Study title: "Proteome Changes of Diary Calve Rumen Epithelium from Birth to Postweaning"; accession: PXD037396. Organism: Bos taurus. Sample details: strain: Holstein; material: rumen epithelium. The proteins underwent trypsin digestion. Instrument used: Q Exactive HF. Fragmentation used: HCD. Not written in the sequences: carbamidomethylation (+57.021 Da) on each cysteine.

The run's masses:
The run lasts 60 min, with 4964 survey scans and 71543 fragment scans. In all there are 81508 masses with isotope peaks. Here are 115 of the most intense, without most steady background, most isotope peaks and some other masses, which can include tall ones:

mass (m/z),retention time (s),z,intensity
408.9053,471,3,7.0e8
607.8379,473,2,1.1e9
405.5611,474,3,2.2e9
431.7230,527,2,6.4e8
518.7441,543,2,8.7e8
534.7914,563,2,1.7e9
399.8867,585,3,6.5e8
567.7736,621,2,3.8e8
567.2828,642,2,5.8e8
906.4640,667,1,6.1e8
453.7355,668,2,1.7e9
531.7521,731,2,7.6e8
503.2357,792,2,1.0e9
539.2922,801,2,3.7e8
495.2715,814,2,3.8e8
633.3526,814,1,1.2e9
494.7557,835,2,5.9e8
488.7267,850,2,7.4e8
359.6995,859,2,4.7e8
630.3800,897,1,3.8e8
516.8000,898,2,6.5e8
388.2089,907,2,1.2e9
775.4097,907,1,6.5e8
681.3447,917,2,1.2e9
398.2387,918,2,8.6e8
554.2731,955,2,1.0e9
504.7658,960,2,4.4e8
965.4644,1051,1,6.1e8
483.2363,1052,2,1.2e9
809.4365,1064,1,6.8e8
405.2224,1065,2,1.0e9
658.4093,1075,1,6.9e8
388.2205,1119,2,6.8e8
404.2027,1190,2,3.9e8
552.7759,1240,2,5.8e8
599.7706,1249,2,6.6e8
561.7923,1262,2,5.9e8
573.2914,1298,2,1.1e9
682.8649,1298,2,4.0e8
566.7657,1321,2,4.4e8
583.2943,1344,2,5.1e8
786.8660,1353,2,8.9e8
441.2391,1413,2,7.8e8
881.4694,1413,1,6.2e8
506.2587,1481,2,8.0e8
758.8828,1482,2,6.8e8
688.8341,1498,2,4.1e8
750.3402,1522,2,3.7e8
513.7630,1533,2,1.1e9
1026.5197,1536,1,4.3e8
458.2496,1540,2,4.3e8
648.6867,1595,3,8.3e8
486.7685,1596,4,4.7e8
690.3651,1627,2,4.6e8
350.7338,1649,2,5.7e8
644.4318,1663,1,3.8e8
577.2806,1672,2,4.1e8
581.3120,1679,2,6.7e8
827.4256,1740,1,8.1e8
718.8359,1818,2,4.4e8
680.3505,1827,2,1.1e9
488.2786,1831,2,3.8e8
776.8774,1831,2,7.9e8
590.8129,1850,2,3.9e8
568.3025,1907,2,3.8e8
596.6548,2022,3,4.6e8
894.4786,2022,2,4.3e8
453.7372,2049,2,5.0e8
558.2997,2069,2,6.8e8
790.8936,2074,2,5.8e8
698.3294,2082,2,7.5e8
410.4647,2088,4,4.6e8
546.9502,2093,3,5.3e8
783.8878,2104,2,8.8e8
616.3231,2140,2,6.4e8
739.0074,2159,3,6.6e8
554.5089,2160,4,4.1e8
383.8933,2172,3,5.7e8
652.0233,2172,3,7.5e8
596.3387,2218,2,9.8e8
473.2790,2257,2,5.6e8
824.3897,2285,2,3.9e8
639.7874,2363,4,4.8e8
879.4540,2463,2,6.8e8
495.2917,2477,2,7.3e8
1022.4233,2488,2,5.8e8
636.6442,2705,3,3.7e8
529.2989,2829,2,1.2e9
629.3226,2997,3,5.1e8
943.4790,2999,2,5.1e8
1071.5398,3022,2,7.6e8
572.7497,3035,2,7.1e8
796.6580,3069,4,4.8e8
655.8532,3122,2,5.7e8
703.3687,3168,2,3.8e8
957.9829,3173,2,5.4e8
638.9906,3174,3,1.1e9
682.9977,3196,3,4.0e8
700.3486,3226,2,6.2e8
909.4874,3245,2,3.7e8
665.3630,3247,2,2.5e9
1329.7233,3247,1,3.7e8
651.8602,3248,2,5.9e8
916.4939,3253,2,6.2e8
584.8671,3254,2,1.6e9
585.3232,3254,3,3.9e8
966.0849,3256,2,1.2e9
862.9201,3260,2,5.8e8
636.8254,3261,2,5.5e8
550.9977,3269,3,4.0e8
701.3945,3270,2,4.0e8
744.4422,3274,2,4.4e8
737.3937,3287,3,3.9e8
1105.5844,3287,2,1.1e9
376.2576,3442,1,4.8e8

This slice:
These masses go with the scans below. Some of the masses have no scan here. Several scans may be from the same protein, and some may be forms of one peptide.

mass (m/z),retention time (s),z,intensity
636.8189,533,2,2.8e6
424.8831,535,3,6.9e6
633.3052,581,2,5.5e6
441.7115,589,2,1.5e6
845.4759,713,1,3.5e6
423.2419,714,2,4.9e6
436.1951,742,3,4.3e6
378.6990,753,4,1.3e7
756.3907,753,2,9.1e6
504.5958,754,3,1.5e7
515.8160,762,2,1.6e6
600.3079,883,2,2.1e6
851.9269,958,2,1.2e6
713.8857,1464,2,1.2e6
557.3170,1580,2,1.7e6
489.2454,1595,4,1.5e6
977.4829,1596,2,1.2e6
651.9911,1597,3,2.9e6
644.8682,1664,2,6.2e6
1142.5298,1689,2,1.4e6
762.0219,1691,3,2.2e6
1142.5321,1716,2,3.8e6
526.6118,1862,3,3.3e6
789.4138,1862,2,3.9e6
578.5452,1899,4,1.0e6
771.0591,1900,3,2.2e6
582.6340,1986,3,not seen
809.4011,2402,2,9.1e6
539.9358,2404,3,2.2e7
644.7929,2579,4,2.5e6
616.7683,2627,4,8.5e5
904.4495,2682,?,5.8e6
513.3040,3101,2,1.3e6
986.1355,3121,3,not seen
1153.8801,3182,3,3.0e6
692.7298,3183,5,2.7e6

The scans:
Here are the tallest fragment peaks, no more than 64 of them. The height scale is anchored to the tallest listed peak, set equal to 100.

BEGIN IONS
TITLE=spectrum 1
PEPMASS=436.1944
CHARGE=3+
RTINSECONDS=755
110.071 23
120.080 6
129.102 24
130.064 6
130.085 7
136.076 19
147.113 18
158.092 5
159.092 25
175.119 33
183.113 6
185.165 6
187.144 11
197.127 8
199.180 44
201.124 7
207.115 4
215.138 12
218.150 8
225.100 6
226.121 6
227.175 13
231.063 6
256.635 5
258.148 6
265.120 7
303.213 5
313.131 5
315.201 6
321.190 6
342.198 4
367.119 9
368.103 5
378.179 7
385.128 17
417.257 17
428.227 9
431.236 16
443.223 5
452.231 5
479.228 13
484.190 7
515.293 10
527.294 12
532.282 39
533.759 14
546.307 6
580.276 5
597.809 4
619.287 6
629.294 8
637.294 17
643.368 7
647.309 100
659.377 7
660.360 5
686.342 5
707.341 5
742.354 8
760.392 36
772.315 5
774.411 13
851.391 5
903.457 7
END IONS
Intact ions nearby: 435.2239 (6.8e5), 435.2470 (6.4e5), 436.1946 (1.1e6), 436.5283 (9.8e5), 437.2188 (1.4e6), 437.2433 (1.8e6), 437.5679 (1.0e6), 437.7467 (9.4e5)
Assignment: CSHVWGTTCAK, 0.99
From: 3'-phosphoadenosine 5'-phosphosulfate synthase 2 (PAPSS2, Q0VC88)
Marked peaks:
159.092 → W immonium
129.102 → y1-H2O
110.071 → H immonium
147.113 → y1
385.128 → b3
637.294 → y6
479.228 → y4
367.119 → b3-H2O
218.150 → y2
484.190 → b4
378.179 → y3
201.124 → y2-NH3
130.085 → y1-NH3
619.287 → y6-H2O
580.276 → y5

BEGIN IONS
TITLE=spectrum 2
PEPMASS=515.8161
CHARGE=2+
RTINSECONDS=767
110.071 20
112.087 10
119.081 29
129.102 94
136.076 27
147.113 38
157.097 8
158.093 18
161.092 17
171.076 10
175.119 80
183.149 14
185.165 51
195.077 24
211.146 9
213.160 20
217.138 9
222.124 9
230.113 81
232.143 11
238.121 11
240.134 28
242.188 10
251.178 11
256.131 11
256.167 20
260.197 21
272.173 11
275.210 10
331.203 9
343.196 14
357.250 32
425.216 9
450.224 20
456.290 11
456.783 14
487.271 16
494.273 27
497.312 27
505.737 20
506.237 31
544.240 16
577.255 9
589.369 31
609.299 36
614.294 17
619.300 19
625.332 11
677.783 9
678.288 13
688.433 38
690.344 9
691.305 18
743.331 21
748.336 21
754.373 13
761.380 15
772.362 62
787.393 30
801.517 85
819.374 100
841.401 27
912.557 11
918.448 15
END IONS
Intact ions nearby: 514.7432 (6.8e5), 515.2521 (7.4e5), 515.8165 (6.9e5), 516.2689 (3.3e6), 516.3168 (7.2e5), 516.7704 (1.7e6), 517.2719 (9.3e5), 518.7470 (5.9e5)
Assignment: TQLVSNLKK, 0.99
From: Aspartate aminotransferase, mitochondrial (GOT2, P12344)
Marked peaks:
129.102 → y1-H2O
801.517 → y7
230.113 → b2
688.433 → y6
147.113 → y1
589.369 → y5
343.196 → b3
456.783 → y8-NH3^2
625.332 → b6-H2O
912.557 → y8-NH3
456.290 → y8-H2O^2
275.210 → y2
Probably co-isolated: IVAECNAVR (2+), giving y1 175.119, b2 213.160, y5 619.300, y6 748.336, y7 819.374, y8 918.448

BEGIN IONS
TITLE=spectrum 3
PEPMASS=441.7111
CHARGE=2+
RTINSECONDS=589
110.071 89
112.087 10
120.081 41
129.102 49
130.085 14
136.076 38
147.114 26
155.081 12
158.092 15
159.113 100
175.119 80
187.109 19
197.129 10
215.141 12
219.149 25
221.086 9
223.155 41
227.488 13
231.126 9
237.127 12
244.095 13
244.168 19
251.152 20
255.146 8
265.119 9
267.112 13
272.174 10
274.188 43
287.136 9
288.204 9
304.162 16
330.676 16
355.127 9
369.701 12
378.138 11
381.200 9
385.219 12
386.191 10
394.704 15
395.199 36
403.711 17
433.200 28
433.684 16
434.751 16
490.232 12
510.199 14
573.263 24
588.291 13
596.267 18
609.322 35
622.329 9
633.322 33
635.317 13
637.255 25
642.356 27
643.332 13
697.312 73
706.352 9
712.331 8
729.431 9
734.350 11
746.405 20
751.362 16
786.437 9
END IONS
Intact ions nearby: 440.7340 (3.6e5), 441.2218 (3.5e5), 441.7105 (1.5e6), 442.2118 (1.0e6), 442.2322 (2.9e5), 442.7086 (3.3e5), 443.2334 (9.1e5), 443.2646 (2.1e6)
Assignment: IGDFGM(ox)AR, 0.35 or something unlisted, 0.65
From: Tyrosine-protein kinase receptor (ALK, A0A3Q1MKW9), if the peptide is right
Marked peaks:
175.119 → y1
120.081 → F immonium
433.200 → b4
637.255 → b6
573.263 → b6-CH4SO
158.092 → y1-NH3
490.232 → b5
112.087 → R-NH3 immonium

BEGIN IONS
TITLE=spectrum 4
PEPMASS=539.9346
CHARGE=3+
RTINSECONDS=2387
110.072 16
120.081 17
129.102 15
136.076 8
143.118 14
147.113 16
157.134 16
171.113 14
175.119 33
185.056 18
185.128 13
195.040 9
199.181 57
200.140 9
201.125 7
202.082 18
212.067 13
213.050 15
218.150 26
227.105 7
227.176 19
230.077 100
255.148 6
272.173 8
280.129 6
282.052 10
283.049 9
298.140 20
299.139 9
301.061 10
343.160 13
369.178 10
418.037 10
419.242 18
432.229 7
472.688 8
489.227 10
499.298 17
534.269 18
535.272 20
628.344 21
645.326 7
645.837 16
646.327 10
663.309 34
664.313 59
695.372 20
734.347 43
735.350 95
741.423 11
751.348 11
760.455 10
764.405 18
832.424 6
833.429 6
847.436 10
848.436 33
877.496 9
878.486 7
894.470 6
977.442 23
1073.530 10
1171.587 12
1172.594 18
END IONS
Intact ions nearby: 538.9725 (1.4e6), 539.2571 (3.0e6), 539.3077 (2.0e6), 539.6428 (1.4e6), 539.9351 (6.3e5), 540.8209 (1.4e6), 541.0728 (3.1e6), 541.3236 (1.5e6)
Assignment: VAILEDPEFYEHR, 0.90
From: 3'-phosphoadenosine 5'-phosphosulfate synthase 2 (PAPSS2, Q0VC88)
Marked peaks:
175.119 → y1
977.442 → y7
120.081 → F immonium
110.072 → H immonium
171.113 → b2
143.118 → a2
751.348 → y5
489.227 → y7^2
136.076 → Y immonium
Probably co-isolated: DNLAEDIMR (2+), giving b2 230.077, b3 343.160, y3 419.242, y4 534.269, y5 663.309, y6 734.347, y7 847.436

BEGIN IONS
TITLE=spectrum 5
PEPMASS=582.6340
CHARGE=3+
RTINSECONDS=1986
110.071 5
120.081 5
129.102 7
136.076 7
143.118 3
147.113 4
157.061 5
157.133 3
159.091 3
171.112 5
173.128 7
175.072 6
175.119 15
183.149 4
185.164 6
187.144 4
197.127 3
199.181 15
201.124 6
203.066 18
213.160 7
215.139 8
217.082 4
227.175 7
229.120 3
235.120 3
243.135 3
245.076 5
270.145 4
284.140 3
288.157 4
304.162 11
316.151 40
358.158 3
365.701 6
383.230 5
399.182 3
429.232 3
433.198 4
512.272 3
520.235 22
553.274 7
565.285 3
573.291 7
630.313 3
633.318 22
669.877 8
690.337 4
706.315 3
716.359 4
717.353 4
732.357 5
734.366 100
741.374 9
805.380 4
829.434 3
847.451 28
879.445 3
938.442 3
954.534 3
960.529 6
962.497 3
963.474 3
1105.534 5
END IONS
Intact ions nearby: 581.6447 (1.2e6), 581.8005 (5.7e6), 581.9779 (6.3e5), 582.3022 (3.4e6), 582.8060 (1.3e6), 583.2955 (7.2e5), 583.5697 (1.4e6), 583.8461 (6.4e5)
Against scan 4, the neutral mass is about 128.10 Da heavier. Shared peaks include that scan's b2. Moved by the same mass, divided by the ion's charge: that scan's y5 to 879.445 (y6 here), y7 to 1105.534 (y8 here), y7^2 to 553.274 (y8^2 here).
Assignment: VAILEDPEFYEHRK, 0.90
From: 3'-phosphoadenosine 5'-phosphosulfate synthase 2 (PAPSS2, Q0VC88)
Marked peaks:
553.274 → y8^2
136.076 → Y immonium
129.102 → y1-H2O
1105.534 → y8
120.081 → F immonium
110.071 → H immonium
171.112 → b2
147.113 → y1
143.118 → a2
879.445 → y6
Probably co-isolated: SDLITLSEER (2+), giving y1 175.119, b2 203.066, y2 304.162, b3 316.151, b4 429.232, y4 520.235, y5 633.318, y6 734.366, y7 847.451, y8 960.529

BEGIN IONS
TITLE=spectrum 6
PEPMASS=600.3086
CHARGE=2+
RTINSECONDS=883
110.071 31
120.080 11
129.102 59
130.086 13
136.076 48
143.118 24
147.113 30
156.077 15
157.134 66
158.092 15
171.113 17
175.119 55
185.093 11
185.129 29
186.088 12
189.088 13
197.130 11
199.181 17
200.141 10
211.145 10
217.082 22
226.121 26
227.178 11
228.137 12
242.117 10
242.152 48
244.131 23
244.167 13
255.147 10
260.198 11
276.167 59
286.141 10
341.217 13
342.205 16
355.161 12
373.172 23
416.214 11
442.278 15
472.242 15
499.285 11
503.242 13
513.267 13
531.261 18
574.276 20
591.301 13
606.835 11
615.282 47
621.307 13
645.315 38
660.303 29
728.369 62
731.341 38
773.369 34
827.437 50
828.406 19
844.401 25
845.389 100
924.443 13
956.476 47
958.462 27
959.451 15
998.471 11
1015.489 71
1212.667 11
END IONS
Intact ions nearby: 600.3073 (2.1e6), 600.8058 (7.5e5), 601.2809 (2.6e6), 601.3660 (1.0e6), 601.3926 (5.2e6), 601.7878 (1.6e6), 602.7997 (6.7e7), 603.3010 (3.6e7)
Assignment: AGLNAQAACAPR, 0.90
From: Nestin (NES, A0AAA9SDR8)
Marked peaks:
175.119 → y1
242.152 → b3
645.315 → y6
773.369 → y7
958.462 → y9
844.401 → y8
574.276 → y5
158.092 → y1-NH3
503.242 → y4
591.301 → p-H2O^2
255.147 → y2-NH3

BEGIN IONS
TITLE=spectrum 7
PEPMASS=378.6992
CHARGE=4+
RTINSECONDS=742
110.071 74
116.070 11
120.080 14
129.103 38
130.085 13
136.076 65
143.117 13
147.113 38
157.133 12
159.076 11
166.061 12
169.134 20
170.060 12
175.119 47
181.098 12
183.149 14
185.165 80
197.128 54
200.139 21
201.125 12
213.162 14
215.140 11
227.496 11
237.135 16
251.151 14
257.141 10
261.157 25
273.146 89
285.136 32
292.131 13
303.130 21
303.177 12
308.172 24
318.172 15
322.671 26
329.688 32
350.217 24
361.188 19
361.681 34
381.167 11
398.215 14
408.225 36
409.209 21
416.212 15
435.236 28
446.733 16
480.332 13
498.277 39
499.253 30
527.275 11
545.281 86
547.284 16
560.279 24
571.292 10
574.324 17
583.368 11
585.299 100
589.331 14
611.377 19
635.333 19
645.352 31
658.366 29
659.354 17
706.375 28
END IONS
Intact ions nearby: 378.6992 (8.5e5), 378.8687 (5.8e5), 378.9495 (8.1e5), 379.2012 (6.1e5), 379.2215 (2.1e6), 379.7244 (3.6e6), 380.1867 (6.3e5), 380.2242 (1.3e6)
Assignment: STNIVYQAHHVSR, 0.99
From: 3'-phosphoadenosine 5'-phosphosulfate synthase 2 (PAPSS2, Q0VC88)
Marked peaks:
110.071 → H immonium
136.076 → Y immonium
175.119 → y1
498.277 → y4
499.253 → y8^2
706.375 → y6
303.130 → b3
409.209 → y7-NH3^2
635.333 → y5
416.212 → b4
318.172 → y5^2

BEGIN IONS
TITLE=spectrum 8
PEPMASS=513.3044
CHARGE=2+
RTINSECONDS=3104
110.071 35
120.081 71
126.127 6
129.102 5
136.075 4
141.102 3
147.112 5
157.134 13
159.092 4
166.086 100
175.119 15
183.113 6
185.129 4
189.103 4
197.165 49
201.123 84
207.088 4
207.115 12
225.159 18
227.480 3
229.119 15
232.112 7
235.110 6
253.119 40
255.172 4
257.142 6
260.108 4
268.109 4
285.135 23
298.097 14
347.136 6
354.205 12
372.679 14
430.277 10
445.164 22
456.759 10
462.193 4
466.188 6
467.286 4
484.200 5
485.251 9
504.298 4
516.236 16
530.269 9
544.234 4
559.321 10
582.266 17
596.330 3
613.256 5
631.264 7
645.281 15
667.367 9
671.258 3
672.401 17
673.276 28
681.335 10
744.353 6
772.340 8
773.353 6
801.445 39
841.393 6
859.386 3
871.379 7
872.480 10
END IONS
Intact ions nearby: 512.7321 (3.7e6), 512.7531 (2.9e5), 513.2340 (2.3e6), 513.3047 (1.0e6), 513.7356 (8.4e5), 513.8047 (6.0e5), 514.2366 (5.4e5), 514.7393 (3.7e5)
Assignment: (+26)-VVELEAAIR, 0.85 or something unlisted, 0.15
From: Envoplakin (EVPL, E1B9N6)
Marked peaks:
197.165 → a2
801.445 → y7
225.159 → b2
672.401 → y6
175.119 → y1
354.205 → b3
559.321 → y5
430.277 → y4
667.367 → b6
467.286 → b4
504.298 → p-H2O^2
596.330 → b5

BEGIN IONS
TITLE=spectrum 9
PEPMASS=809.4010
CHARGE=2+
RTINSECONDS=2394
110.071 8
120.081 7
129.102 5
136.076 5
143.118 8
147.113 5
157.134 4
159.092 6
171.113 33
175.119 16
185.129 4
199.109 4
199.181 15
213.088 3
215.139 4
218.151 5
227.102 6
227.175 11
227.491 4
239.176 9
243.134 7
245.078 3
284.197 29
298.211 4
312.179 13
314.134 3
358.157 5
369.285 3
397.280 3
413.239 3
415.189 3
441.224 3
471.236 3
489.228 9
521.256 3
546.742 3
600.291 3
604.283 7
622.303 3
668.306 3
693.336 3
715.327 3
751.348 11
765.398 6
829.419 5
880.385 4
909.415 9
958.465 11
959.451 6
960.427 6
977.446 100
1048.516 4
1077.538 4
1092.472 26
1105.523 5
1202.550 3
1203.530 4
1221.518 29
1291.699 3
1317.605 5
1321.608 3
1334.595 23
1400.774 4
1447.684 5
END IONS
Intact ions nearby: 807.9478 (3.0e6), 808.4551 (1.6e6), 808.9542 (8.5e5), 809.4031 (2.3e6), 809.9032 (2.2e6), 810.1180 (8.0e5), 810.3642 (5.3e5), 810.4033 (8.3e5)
The same neutral mass as scan 4, at another charge and at about the same time. The peaks in common include scan 4's b2, y1, y5, y7 and y7^2.
Assignment: VAILEDPEFYEHR, 0.99
From: 3'-phosphoadenosine 5'-phosphosulfate synthase 2 (PAPSS2, Q0VC88)
Marked peaks:
977.446 → y7
171.113 → b2
284.197 → b3
1221.518 → y9
1092.472 → y8
1334.595 → y10
175.119 → y1
199.181 → internal IL-CO
312.179 → y2
751.348 → y5
227.175 → internal IL
489.228 → y7^2
110.071 → H immonium
143.118 → a2
604.283 → y4
243.134 → internal LE
120.081 → F immonium
227.102 → internal PE
960.427 → y7-NH3
136.076 → Y immonium
1447.684 → y11
215.139 → internal LE-CO
880.385 → y6
157.134 → internal AI-CO
199.109 → internal PE-CO
185.129 → internal AI
298.211 → internal AIL
213.088 → internal DP
397.280 → b4
546.742 → y8^2
441.224 → y3
369.285 → a4
245.078 → internal ED

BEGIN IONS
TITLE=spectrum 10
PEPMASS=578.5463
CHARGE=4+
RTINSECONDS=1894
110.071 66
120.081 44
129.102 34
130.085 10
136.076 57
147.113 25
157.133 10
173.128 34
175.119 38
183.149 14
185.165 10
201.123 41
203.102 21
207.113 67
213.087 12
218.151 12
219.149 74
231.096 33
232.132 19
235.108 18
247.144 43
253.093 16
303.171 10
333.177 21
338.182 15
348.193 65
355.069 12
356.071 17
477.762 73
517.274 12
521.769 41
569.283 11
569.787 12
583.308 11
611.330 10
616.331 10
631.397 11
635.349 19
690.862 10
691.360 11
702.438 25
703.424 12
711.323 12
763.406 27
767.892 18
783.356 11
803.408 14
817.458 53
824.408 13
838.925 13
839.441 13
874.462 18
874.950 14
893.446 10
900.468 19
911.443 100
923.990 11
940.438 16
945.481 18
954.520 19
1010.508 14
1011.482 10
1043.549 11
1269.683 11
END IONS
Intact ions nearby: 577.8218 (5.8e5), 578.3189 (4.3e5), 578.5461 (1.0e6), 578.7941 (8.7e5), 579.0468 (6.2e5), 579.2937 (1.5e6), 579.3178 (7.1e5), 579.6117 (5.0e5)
Assignment: AYTEVAAAHQQQLHQLEFAR, 0.99
From: Envoplakin (EVPL, E1B9N6)
Marked peaks:
207.113 → a2
110.071 → H immonium
136.076 → Y immonium
120.081 → F immonium
175.119 → y1
763.406 → y6
635.349 → y5
900.468 → y7
767.892 → y12^2
235.108 → b2
874.462 → y15^2
803.408 → y13^2
838.925 → b15^2
923.990 → y16^2
1269.683 → y10
691.360 → y11-NH3^2 13C
583.308 → y15^3
690.862 → y11-NH3^2
616.331 → y16^3

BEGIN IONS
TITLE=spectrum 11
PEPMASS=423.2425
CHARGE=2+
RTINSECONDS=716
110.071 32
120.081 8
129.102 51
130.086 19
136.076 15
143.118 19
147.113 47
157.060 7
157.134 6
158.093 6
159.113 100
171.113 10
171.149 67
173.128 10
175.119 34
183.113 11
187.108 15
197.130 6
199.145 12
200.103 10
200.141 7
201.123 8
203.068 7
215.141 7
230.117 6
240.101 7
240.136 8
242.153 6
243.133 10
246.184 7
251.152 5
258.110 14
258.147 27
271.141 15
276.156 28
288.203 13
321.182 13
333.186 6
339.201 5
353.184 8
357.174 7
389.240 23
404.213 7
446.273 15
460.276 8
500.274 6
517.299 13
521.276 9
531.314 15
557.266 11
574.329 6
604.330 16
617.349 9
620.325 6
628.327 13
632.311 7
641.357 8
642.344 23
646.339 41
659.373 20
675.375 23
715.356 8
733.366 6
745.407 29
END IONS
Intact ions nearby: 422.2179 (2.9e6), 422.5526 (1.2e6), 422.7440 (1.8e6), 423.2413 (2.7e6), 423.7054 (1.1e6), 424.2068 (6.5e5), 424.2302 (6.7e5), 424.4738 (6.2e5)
Assignment: LQSLGAEK, 0.95
From: Envoplakin (EVPL, E1B9N6)
Marked peaks:
129.102 → y1-H2O
147.113 → y1
276.156 → y2
258.147 → y2-H2O
130.086 → y1-NH3
604.330 → y6
517.299 → y5
715.356 → y7-NH3
404.213 → y4
242.153 → b2
500.274 → y5-NH3

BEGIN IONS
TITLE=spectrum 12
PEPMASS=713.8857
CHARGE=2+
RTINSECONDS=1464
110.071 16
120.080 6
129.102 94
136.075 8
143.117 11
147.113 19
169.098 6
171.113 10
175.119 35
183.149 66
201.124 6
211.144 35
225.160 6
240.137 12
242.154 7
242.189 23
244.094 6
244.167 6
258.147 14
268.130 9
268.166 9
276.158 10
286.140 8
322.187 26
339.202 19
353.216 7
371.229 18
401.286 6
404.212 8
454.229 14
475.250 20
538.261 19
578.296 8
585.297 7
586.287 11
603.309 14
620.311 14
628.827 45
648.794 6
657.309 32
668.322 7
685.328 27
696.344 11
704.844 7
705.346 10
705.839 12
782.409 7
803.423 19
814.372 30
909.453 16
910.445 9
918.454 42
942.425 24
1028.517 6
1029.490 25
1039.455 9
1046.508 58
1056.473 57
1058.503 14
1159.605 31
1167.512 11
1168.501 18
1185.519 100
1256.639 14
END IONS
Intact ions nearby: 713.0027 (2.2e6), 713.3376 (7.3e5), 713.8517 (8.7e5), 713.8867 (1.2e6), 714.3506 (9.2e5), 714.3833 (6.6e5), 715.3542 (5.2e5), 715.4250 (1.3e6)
Assignment: VAPLQDSIQAQEK, 0.99
From: Envoplakin (EVPL, E1B9N6)
Marked peaks:
129.102 → y1-H2O
1046.508 → y9
628.827 → y11^2
918.454 → y8
1159.605 → y10
1029.490 → y9-NH3
475.250 → y4
803.423 → y7
147.113 → y1
339.202 → internal PLQ
1256.639 → y11
603.309 → y5
454.229 → internal PLQD
258.147 → y2-H2O
620.311 → y11-NH3^2
586.287 → y5-NH3
143.117 → a2
171.113 → b2
276.158 → y2
268.166 → b3
404.212 → y3
585.297 → y5-H2O
Probably co-isolated: LKENQEFSEFR (2+), giving y1 175.119, b2 242.189, y2 322.187, b3 371.229, y4 538.261, y5 685.328, y6 814.372, y7 942.425, y8 1056.473, y9 1185.519

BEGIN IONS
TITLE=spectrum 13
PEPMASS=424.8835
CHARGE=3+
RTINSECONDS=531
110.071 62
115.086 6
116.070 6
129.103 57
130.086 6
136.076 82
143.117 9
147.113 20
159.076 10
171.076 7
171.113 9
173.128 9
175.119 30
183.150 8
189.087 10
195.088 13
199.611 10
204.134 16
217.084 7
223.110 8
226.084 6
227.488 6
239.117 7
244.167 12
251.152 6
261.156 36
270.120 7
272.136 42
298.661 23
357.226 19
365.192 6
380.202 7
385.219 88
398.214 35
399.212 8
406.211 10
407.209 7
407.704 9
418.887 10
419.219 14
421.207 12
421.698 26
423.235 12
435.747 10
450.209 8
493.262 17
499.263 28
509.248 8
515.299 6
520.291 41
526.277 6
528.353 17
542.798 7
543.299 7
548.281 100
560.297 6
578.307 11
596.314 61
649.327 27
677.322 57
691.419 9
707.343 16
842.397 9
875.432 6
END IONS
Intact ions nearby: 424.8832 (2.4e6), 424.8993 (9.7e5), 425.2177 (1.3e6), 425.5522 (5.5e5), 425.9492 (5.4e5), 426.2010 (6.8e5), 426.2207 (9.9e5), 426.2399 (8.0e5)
Assignment: RDLYEPTHGGK, 0.99
From: 3'-phosphoadenosine 5'-phosphosulfate synthase 2 (PAPSS2, Q0VC88)
Marked peaks:
548.281 → b4
385.219 → b3
136.076 → Y immonium
110.071 → H immonium
596.314 → y6
129.103 → y1-H2O
677.322 → b5
272.136 → b2
520.291 → a4
261.156 → y3
398.214 → y4
499.263 → y5
649.327 → a5
298.661 → y6^2
147.113 → y1
357.226 → a3
707.343 → y7-H2O
204.134 → y2
195.088 → internal HG
578.307 → y6-H2O
199.611 → y4^2
450.209 → internal PTHGG
380.202 → y4-H2O
130.086 → y1-NH3
875.432 → b7

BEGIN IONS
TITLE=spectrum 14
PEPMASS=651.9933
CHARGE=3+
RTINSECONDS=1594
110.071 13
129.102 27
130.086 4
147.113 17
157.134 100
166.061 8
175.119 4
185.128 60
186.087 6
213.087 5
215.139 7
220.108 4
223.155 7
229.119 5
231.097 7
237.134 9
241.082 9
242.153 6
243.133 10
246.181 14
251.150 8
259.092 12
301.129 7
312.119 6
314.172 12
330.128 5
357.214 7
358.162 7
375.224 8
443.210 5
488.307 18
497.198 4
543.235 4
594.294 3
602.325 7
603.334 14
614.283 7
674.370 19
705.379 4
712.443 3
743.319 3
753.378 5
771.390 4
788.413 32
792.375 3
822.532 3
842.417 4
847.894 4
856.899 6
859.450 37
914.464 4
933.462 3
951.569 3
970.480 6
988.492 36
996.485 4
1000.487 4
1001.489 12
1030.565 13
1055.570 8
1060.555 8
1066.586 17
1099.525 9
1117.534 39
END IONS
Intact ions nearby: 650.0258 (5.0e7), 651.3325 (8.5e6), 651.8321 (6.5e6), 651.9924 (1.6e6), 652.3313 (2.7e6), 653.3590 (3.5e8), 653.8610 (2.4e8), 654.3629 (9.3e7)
Assignment: LKETEDELDKYSENLK, 0.90
From: Tropomyosin alpha-4 chain (TPM4, A6QR15)
Marked peaks:
129.102 → y1-H2O
147.113 → y1
357.214 → y3-NH3
856.899 → y14^2
753.378 → y6
847.894 → b14^2
130.086 → y1-NH3
792.375 → y13^2

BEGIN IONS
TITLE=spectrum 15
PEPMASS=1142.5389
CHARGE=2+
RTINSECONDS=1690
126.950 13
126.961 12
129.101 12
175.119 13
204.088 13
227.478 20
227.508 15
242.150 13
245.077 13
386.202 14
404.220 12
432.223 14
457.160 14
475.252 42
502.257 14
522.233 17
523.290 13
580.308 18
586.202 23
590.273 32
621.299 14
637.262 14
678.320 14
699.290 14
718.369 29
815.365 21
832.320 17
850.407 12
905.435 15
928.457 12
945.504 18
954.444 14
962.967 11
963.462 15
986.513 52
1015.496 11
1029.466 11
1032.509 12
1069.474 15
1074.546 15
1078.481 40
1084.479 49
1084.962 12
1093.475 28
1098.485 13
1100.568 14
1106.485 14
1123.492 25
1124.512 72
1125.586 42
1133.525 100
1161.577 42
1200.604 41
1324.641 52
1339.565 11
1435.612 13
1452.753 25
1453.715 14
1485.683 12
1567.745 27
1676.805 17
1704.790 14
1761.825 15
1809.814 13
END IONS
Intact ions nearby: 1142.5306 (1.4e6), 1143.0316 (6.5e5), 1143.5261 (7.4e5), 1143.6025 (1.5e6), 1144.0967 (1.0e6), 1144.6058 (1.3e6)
Assignment: ETEDELDKYSENLKDAQEK, 0.90
From: Tropomyosin alpha-4 chain (TPM4, A6QR15)
Marked peaks:
1133.525 → p-H2O^2
1324.641 → y11
475.252 → y4
1161.577 → y10
590.273 → y5
718.369 → y6
1567.745 → y13
1123.492 → b9
1452.753 → y12
586.202 → b5-H2O
945.504 → y8
832.320 → b7
1069.474 → b18^2
1074.546 → y9
963.462 → y16^2 13C
905.435 → y15^2
954.444 → y16-NH3^2
457.160 → b4-H2O
699.290 → b6-H2O
386.202 → y3-H2O
1435.612 → b12-H2O
1809.814 → b15
245.077 → internal ED
928.457 → y8-NH3
404.220 → y3
129.101 → y1-H2O
1339.565 → b11
962.967 → y16^2

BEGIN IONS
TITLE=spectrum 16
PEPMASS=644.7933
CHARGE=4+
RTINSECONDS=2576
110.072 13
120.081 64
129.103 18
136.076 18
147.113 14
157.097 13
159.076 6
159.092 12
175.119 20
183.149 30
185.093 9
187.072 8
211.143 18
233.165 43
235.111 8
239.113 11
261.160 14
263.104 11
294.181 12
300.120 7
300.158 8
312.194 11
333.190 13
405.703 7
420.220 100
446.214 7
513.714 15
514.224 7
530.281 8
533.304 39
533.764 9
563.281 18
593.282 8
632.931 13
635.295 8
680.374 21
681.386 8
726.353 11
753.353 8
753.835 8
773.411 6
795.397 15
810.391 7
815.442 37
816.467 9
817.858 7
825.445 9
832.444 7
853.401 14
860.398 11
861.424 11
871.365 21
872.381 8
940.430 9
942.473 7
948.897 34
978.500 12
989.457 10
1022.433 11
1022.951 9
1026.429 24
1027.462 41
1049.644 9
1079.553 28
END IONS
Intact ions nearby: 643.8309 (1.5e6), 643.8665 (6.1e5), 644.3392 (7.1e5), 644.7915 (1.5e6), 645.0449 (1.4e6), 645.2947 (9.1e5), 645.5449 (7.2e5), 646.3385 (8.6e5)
Assignment: KAMDFYDPERHDEFDFISGTR, 0.99
From: 3'-phosphoadenosine 5'-phosphosulfate synthase 2 (PAPSS2, Q0VC88)
Marked peaks:
420.220 → y4
120.081 → F immonium
233.165 → internal FI-CO
533.304 → y5
948.897 → b15^2
871.365 → b7
680.374 → y6
175.119 → y1
136.076 → Y immonium
795.397 → y7
853.401 → y14^2
261.160 → internal FI
333.190 → y3
632.931 → b15^3
110.072 → H immonium
1022.433 → b16^2
263.104 → internal DF
593.282 → b5
635.295 → internal PERHD
817.858 → b13^2
446.214 → b4
942.473 → y8
159.076 → internal GT

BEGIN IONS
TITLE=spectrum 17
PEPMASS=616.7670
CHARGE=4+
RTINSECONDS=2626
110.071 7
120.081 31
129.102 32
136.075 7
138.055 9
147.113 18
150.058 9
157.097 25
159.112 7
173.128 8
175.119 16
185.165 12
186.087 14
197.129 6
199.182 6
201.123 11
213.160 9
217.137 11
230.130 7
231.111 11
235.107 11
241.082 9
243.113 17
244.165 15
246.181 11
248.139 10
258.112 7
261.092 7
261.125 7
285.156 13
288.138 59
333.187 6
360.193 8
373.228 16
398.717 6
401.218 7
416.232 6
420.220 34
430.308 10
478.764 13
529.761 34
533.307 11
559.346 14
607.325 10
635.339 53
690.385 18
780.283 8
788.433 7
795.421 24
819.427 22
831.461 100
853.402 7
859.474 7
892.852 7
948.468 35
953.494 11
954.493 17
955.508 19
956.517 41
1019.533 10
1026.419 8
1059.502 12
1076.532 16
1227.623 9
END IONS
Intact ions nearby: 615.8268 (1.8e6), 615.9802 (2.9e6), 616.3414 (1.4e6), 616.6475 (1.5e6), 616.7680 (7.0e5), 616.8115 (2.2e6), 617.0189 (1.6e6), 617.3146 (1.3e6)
Relative to scan 16, this peptide measures about 112.11 Da lighter. Shared peaks include that scan's y1, y3, y4, y5 and y14^2. Shifted by that mass, divided by the ion's charge: that scan's b15^2 to 892.852 (b14^2 here).
Assignment: AM(ox)DFYDPERHDEFDFISGTR, 0.90
From: 3'-phosphoadenosine 5'-phosphosulfate synthase 2 (PAPSS2, Q0VC88)
Marked peaks:
420.220 → y4
120.081 → F immonium
175.119 → y1
533.307 → y5
892.852 → b14^2
853.402 → y14^2
136.075 → Y immonium
110.071 → H immonium
333.187 → y3

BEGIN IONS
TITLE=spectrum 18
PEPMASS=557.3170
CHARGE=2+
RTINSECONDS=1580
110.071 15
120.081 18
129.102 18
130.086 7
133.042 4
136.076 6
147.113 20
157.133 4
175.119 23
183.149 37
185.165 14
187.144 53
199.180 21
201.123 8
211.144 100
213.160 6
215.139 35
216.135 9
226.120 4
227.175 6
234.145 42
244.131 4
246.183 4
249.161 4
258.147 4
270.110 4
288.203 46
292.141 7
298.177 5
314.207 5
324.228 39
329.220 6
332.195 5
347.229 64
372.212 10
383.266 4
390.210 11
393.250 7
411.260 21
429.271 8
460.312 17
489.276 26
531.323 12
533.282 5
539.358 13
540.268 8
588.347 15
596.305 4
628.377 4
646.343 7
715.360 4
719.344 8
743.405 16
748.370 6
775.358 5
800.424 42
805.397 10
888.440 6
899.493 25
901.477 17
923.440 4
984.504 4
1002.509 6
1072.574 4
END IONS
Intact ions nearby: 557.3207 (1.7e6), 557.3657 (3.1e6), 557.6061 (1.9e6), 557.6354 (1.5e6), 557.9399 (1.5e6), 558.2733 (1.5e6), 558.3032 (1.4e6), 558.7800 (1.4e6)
Assignment: TLVGPDAATIR, 0.99
From: Envoplakin (EVPL, E1B9N6)
Marked peaks:
187.144 → a2
288.203 → y2
800.424 → y8
215.139 → b2
899.493 → y9
175.119 → y1
743.405 → y7
531.323 → y5
314.207 → b3
226.120 → internal AAT-H2O
270.110 → internal GPD
244.131 → internal AAT

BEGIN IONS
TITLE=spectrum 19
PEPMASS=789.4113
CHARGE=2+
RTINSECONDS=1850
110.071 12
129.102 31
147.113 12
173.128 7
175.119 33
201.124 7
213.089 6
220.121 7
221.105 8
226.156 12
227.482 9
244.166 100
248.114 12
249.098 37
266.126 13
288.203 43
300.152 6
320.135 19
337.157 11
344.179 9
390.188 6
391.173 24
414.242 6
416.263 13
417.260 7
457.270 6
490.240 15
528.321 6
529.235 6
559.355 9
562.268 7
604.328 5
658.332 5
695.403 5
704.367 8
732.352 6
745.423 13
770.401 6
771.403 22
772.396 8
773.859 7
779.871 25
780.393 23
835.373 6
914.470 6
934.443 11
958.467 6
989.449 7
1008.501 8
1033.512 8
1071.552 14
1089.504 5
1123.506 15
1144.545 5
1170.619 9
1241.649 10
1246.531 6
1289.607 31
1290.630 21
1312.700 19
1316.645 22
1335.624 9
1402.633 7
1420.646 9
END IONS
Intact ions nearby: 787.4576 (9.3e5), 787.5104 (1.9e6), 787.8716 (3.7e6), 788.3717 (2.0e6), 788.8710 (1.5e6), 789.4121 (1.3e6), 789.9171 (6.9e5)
Assignment: QHAAVLEEEVLDPK, 0.99
From: 3'-phosphoadenosine 5'-phosphosulfate synthase 2 (PAPSS2, Q0VC88)
Marked peaks:
244.166 → y2
249.098 → b2-NH3
129.102 → y1-H2O
391.173 → b4-NH3
780.393 → p-H2O^2
1316.645 → b12-H2O
320.135 → b3-NH3
1312.700 → y12
490.240 → b5-NH3
1071.552 → y9
266.126 → b2
147.113 → y1
248.114 → b2-H2O
226.156 → y2-H2O
110.071 → H immonium
337.157 → b3
1241.649 → y11
1170.619 → y10
989.449 → b9-H2O
958.467 → y8
390.188 → b4-H2O
1089.504 → b10-NH3

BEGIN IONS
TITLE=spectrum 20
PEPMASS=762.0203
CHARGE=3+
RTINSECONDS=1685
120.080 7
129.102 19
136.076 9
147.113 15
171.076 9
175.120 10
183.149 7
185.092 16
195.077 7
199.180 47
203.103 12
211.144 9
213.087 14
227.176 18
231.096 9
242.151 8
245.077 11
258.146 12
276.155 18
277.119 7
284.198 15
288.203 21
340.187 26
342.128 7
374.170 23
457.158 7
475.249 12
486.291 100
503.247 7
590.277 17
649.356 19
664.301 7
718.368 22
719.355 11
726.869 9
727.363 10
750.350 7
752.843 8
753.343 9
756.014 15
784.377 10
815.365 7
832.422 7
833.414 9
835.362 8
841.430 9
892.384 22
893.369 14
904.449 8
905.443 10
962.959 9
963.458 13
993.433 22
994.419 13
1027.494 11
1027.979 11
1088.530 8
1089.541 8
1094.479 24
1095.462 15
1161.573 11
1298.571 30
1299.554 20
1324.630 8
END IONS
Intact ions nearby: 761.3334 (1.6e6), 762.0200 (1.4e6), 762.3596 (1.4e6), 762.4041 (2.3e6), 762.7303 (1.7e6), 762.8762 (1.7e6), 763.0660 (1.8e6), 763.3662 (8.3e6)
The same neutral mass as scan 15, in a different charge state and at about the same time. Recurring here: scan 15's y4, y5, y6, y10, y11, y15^2 and y16^2.
Assignment: ETEDELDKYSENLKDAQEK, 0.99
From: Tropomyosin alpha-4 chain (TPM4, A6QR15)
Marked peaks:
718.368 → y6
129.102 → y1-H2O
276.155 → y2
590.277 → y5
147.113 → y1
756.014 → p-H2O^3
213.087 → b2-H2O
963.458 → y16^2 13C
475.249 → y4
258.146 → y2-H2O
203.103 → a2
1161.573 → y10
1027.494 → y17^2
905.443 → y15^2
784.377 → y13^2
962.959 → y16^2
726.869 → y12^2
136.076 → Y immonium
231.096 → b2
1324.630 → y11
457.158 → b4-H2O
832.422 → y14-NH3^2
342.128 → b3-H2O

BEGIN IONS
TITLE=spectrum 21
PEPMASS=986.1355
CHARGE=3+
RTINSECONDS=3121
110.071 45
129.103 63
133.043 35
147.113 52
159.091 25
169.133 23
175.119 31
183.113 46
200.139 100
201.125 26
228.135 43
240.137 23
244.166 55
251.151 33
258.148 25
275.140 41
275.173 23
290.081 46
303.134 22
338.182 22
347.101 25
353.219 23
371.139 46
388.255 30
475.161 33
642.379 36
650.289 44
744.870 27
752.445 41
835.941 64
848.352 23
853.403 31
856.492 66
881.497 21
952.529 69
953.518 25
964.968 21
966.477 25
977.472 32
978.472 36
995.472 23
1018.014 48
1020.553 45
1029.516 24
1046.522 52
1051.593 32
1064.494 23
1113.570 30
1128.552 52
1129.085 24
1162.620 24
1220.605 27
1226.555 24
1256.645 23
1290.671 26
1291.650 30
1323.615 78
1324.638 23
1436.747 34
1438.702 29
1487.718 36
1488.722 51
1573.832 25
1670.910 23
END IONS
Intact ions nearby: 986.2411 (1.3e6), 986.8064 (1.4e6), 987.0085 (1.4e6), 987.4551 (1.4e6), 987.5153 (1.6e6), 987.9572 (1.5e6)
Assignment: QVCEGQYGPGMAELEQQVAEHNILQK, 0.90
From: Envoplakin (EVPL, E1B9N6)
Marked peaks:
200.139 → a2
952.529 → y8
129.103 → y1-H2O
1046.522 → y19^2
147.113 → y1
1018.014 → y18^2
371.139 → b3-NH3
110.071 → H immonium
228.135 → b2
752.445 → y6
133.043 → C(cam) immonium
1436.747 → y12
475.161 → internal CEGQ
1051.593 → y9
388.255 → y3
1220.605 → y22^2
1290.671 → y11-NH3
347.101 → internal CEG
258.148 → y2-NH3
1162.620 → y10-NH3
275.173 → y2
881.497 → y7

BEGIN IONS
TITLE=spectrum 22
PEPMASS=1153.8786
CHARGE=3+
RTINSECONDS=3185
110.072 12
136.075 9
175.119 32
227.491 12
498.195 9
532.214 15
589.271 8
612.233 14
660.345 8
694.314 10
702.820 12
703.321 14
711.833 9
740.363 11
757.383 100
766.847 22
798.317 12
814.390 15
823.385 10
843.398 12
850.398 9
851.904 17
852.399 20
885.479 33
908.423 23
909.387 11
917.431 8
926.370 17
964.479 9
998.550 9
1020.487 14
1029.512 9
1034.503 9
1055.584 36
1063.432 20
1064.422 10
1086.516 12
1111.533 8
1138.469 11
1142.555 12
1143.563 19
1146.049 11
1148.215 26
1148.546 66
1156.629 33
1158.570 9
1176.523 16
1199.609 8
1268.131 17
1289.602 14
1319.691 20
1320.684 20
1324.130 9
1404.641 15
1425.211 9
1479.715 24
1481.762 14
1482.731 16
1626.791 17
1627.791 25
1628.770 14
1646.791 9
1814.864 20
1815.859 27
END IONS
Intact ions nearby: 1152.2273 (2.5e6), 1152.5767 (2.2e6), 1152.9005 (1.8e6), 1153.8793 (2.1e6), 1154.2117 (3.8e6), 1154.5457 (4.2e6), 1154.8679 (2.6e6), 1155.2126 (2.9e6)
Assignment: EGSSHNWQHIIDQIGMFCYTGLKPEQVER, 0.98
From: Aspartate aminotransferase, mitochondrial (GOT2, P12344)
Marked peaks:
757.383 → y6
1148.546 → p-NH3^3 13C
1055.584 → y9
885.479 → y7
1156.629 → y10
175.119 → y1
1815.859 → b16-H2O
1148.215 → p-NH3^3
1627.791 → b14-H2O
1479.715 → y12
908.423 → b16-H2O^2
766.847 → b13^2
1320.684 → y11 13C
1319.691 → y11
852.399 → b15^2 13C
1814.864 → y15
1063.432 → b9
1626.791 → y13
926.370 → b8
851.904 → b15^2
1176.523 → b10
532.214 → b9^2
1404.641 → b12
814.390 → b14-H2O^2
1289.602 → b11
612.233 → b6
1628.770 → b14-NH3
703.321 → b12^2 13C
843.398 → b15-NH3^2
798.317 → b7
1142.555 → y19^2
110.072 → H immonium
702.820 → b12^2
740.363 → y12^2
694.314 → b12-NH3^2
823.385 → b14^2
498.195 → b5
136.075 → Y immonium
964.479 → y16^2
998.550 → y8
660.345 → y11^2
917.431 → b16^2

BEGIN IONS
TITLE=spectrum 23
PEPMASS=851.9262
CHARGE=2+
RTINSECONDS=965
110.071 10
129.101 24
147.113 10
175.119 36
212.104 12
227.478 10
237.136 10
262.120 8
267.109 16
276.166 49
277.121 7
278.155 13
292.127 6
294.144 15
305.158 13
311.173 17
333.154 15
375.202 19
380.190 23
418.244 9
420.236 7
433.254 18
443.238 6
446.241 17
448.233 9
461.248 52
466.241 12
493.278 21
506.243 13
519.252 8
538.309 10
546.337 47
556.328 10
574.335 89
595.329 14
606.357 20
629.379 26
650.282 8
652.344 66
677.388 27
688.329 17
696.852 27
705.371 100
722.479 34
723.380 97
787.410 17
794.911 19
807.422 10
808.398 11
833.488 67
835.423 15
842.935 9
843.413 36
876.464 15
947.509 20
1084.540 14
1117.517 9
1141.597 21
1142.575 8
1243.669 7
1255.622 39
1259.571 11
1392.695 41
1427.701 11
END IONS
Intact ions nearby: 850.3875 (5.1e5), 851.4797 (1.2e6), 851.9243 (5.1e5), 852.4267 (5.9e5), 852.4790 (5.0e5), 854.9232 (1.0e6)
Assignment: NPVHNGHALLMQDTR, 0.99
From: 3'-phosphoadenosine 5'-phosphosulfate synthase 2 (PAPSS2, Q0VC88)
Marked peaks:
276.166 → y2
1392.695 → y12
1255.622 → y11
843.413 → p-NH3^2
175.119 → y1
696.852 → y12^2
1141.597 → y10
947.509 → y8
794.911 → y14^2
311.173 → b3
688.329 → y12-NH3^2
294.144 → b3-NH3
876.464 → y7
1084.540 → y9
212.104 → b2
1427.701 → b13
110.071 → H immonium
842.935 → p-H2O^2
448.233 → b4
650.282 → y5
519.252 → y4
420.236 → a4

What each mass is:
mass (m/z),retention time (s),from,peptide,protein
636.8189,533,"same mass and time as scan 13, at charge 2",RDLYEPTHGGK,PAPSS2
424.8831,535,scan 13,RDLYEPTHGGK,PAPSS2
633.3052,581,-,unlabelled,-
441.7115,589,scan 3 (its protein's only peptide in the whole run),IGDFGM(ox)AR (only a guess),"ALK, if the peptide is right (rests on one peptide)"
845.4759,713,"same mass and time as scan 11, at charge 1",LQSLGAEK,EVPL
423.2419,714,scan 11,LQSLGAEK,EVPL
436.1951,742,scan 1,CSHVWGTTCAK,PAPSS2
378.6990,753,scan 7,STNIVYQAHHVSR,PAPSS2
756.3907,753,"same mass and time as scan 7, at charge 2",STNIVYQAHHVSR,PAPSS2
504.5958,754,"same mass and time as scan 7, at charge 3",STNIVYQAHHVSR,PAPSS2
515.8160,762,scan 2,TQLVSNLKK,GOT2
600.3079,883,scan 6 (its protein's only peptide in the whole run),AGLNAQAACAPR,NES (rests on one peptide)
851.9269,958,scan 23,NPVHNGHALLMQDTR,PAPSS2
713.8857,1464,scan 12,VAPLQDSIQAQEK,EVPL
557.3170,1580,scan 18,TLVGPDAATIR,EVPL
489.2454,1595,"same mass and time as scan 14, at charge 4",LKETEDELDKYSENLK,TPM4
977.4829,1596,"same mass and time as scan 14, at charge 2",LKETEDELDKYSENLK,TPM4
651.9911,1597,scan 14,LKETEDELDKYSENLK,TPM4
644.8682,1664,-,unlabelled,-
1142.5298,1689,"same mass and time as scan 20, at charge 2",ETEDELDKYSENLKDAQEK,TPM4
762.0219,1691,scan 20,ETEDELDKYSENLKDAQEK,TPM4
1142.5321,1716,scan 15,ETEDELDKYSENLKDAQEK,TPM4
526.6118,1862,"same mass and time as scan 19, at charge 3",QHAAVLEEEVLDPK,PAPSS2
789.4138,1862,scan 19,QHAAVLEEEVLDPK,PAPSS2
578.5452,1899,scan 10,AYTEVAAAHQQQLHQLEFAR,EVPL
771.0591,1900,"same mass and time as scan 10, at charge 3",AYTEVAAAHQQQLHQLEFAR,EVPL
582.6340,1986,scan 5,VAILEDPEFYEHRK,PAPSS2
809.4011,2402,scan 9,VAILEDPEFYEHR,PAPSS2
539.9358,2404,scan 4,VAILEDPEFYEHR,PAPSS2
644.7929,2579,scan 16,KAMDFYDPERHDEFDFISGTR,PAPSS2
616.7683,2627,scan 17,AM(ox)DFYDPERHDEFDFISGTR,PAPSS2
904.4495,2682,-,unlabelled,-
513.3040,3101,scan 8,(+26)-VVELEAAIR,EVPL
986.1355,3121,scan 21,QVCEGQYGPGMAELEQQVAEHNILQK,EVPL
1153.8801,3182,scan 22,EGSSHNWQHIIDQIGMFCYTGLKPEQVER,GOT2
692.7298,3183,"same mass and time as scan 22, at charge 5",EGSSHNWQHIIDQIGMFCYTGLKPEQVER,GOT2

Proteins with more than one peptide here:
- Scans 1, 4, 5, 7, 9, 13, 16, 17, 19 and 23: 9 peptides of 3'-phosphoadenosine 5'-phosphosulfate synthase 2 (PAPSS2, Q0VC88). These scans cover residues 15-27, 325-338, 342-352, 412-426, 461-474, 524-534 and 560-580 of its 615 residues.
- Scans 2 and 22: 2 peptides of Aspartate aminotransferase, mitochondrial (GOT2, P12344). These scans cover residues 356-393 of its 430 residues.
- Scans 8, 10, 11, 12, 18 and 21: 6 peptides of Envoplakin (EVPL, E1B9N6). These scans cover residues 162-187, 198-208, 570-577, 840-852, 857-876 and 1114-1122 of its 2017 residues.
- Scans 14, 15 and 20: 2 peptides of Tropomyosin alpha-4 chain (TPM4, A6QR15). These scans cover residues 50-70 of its 284 residues.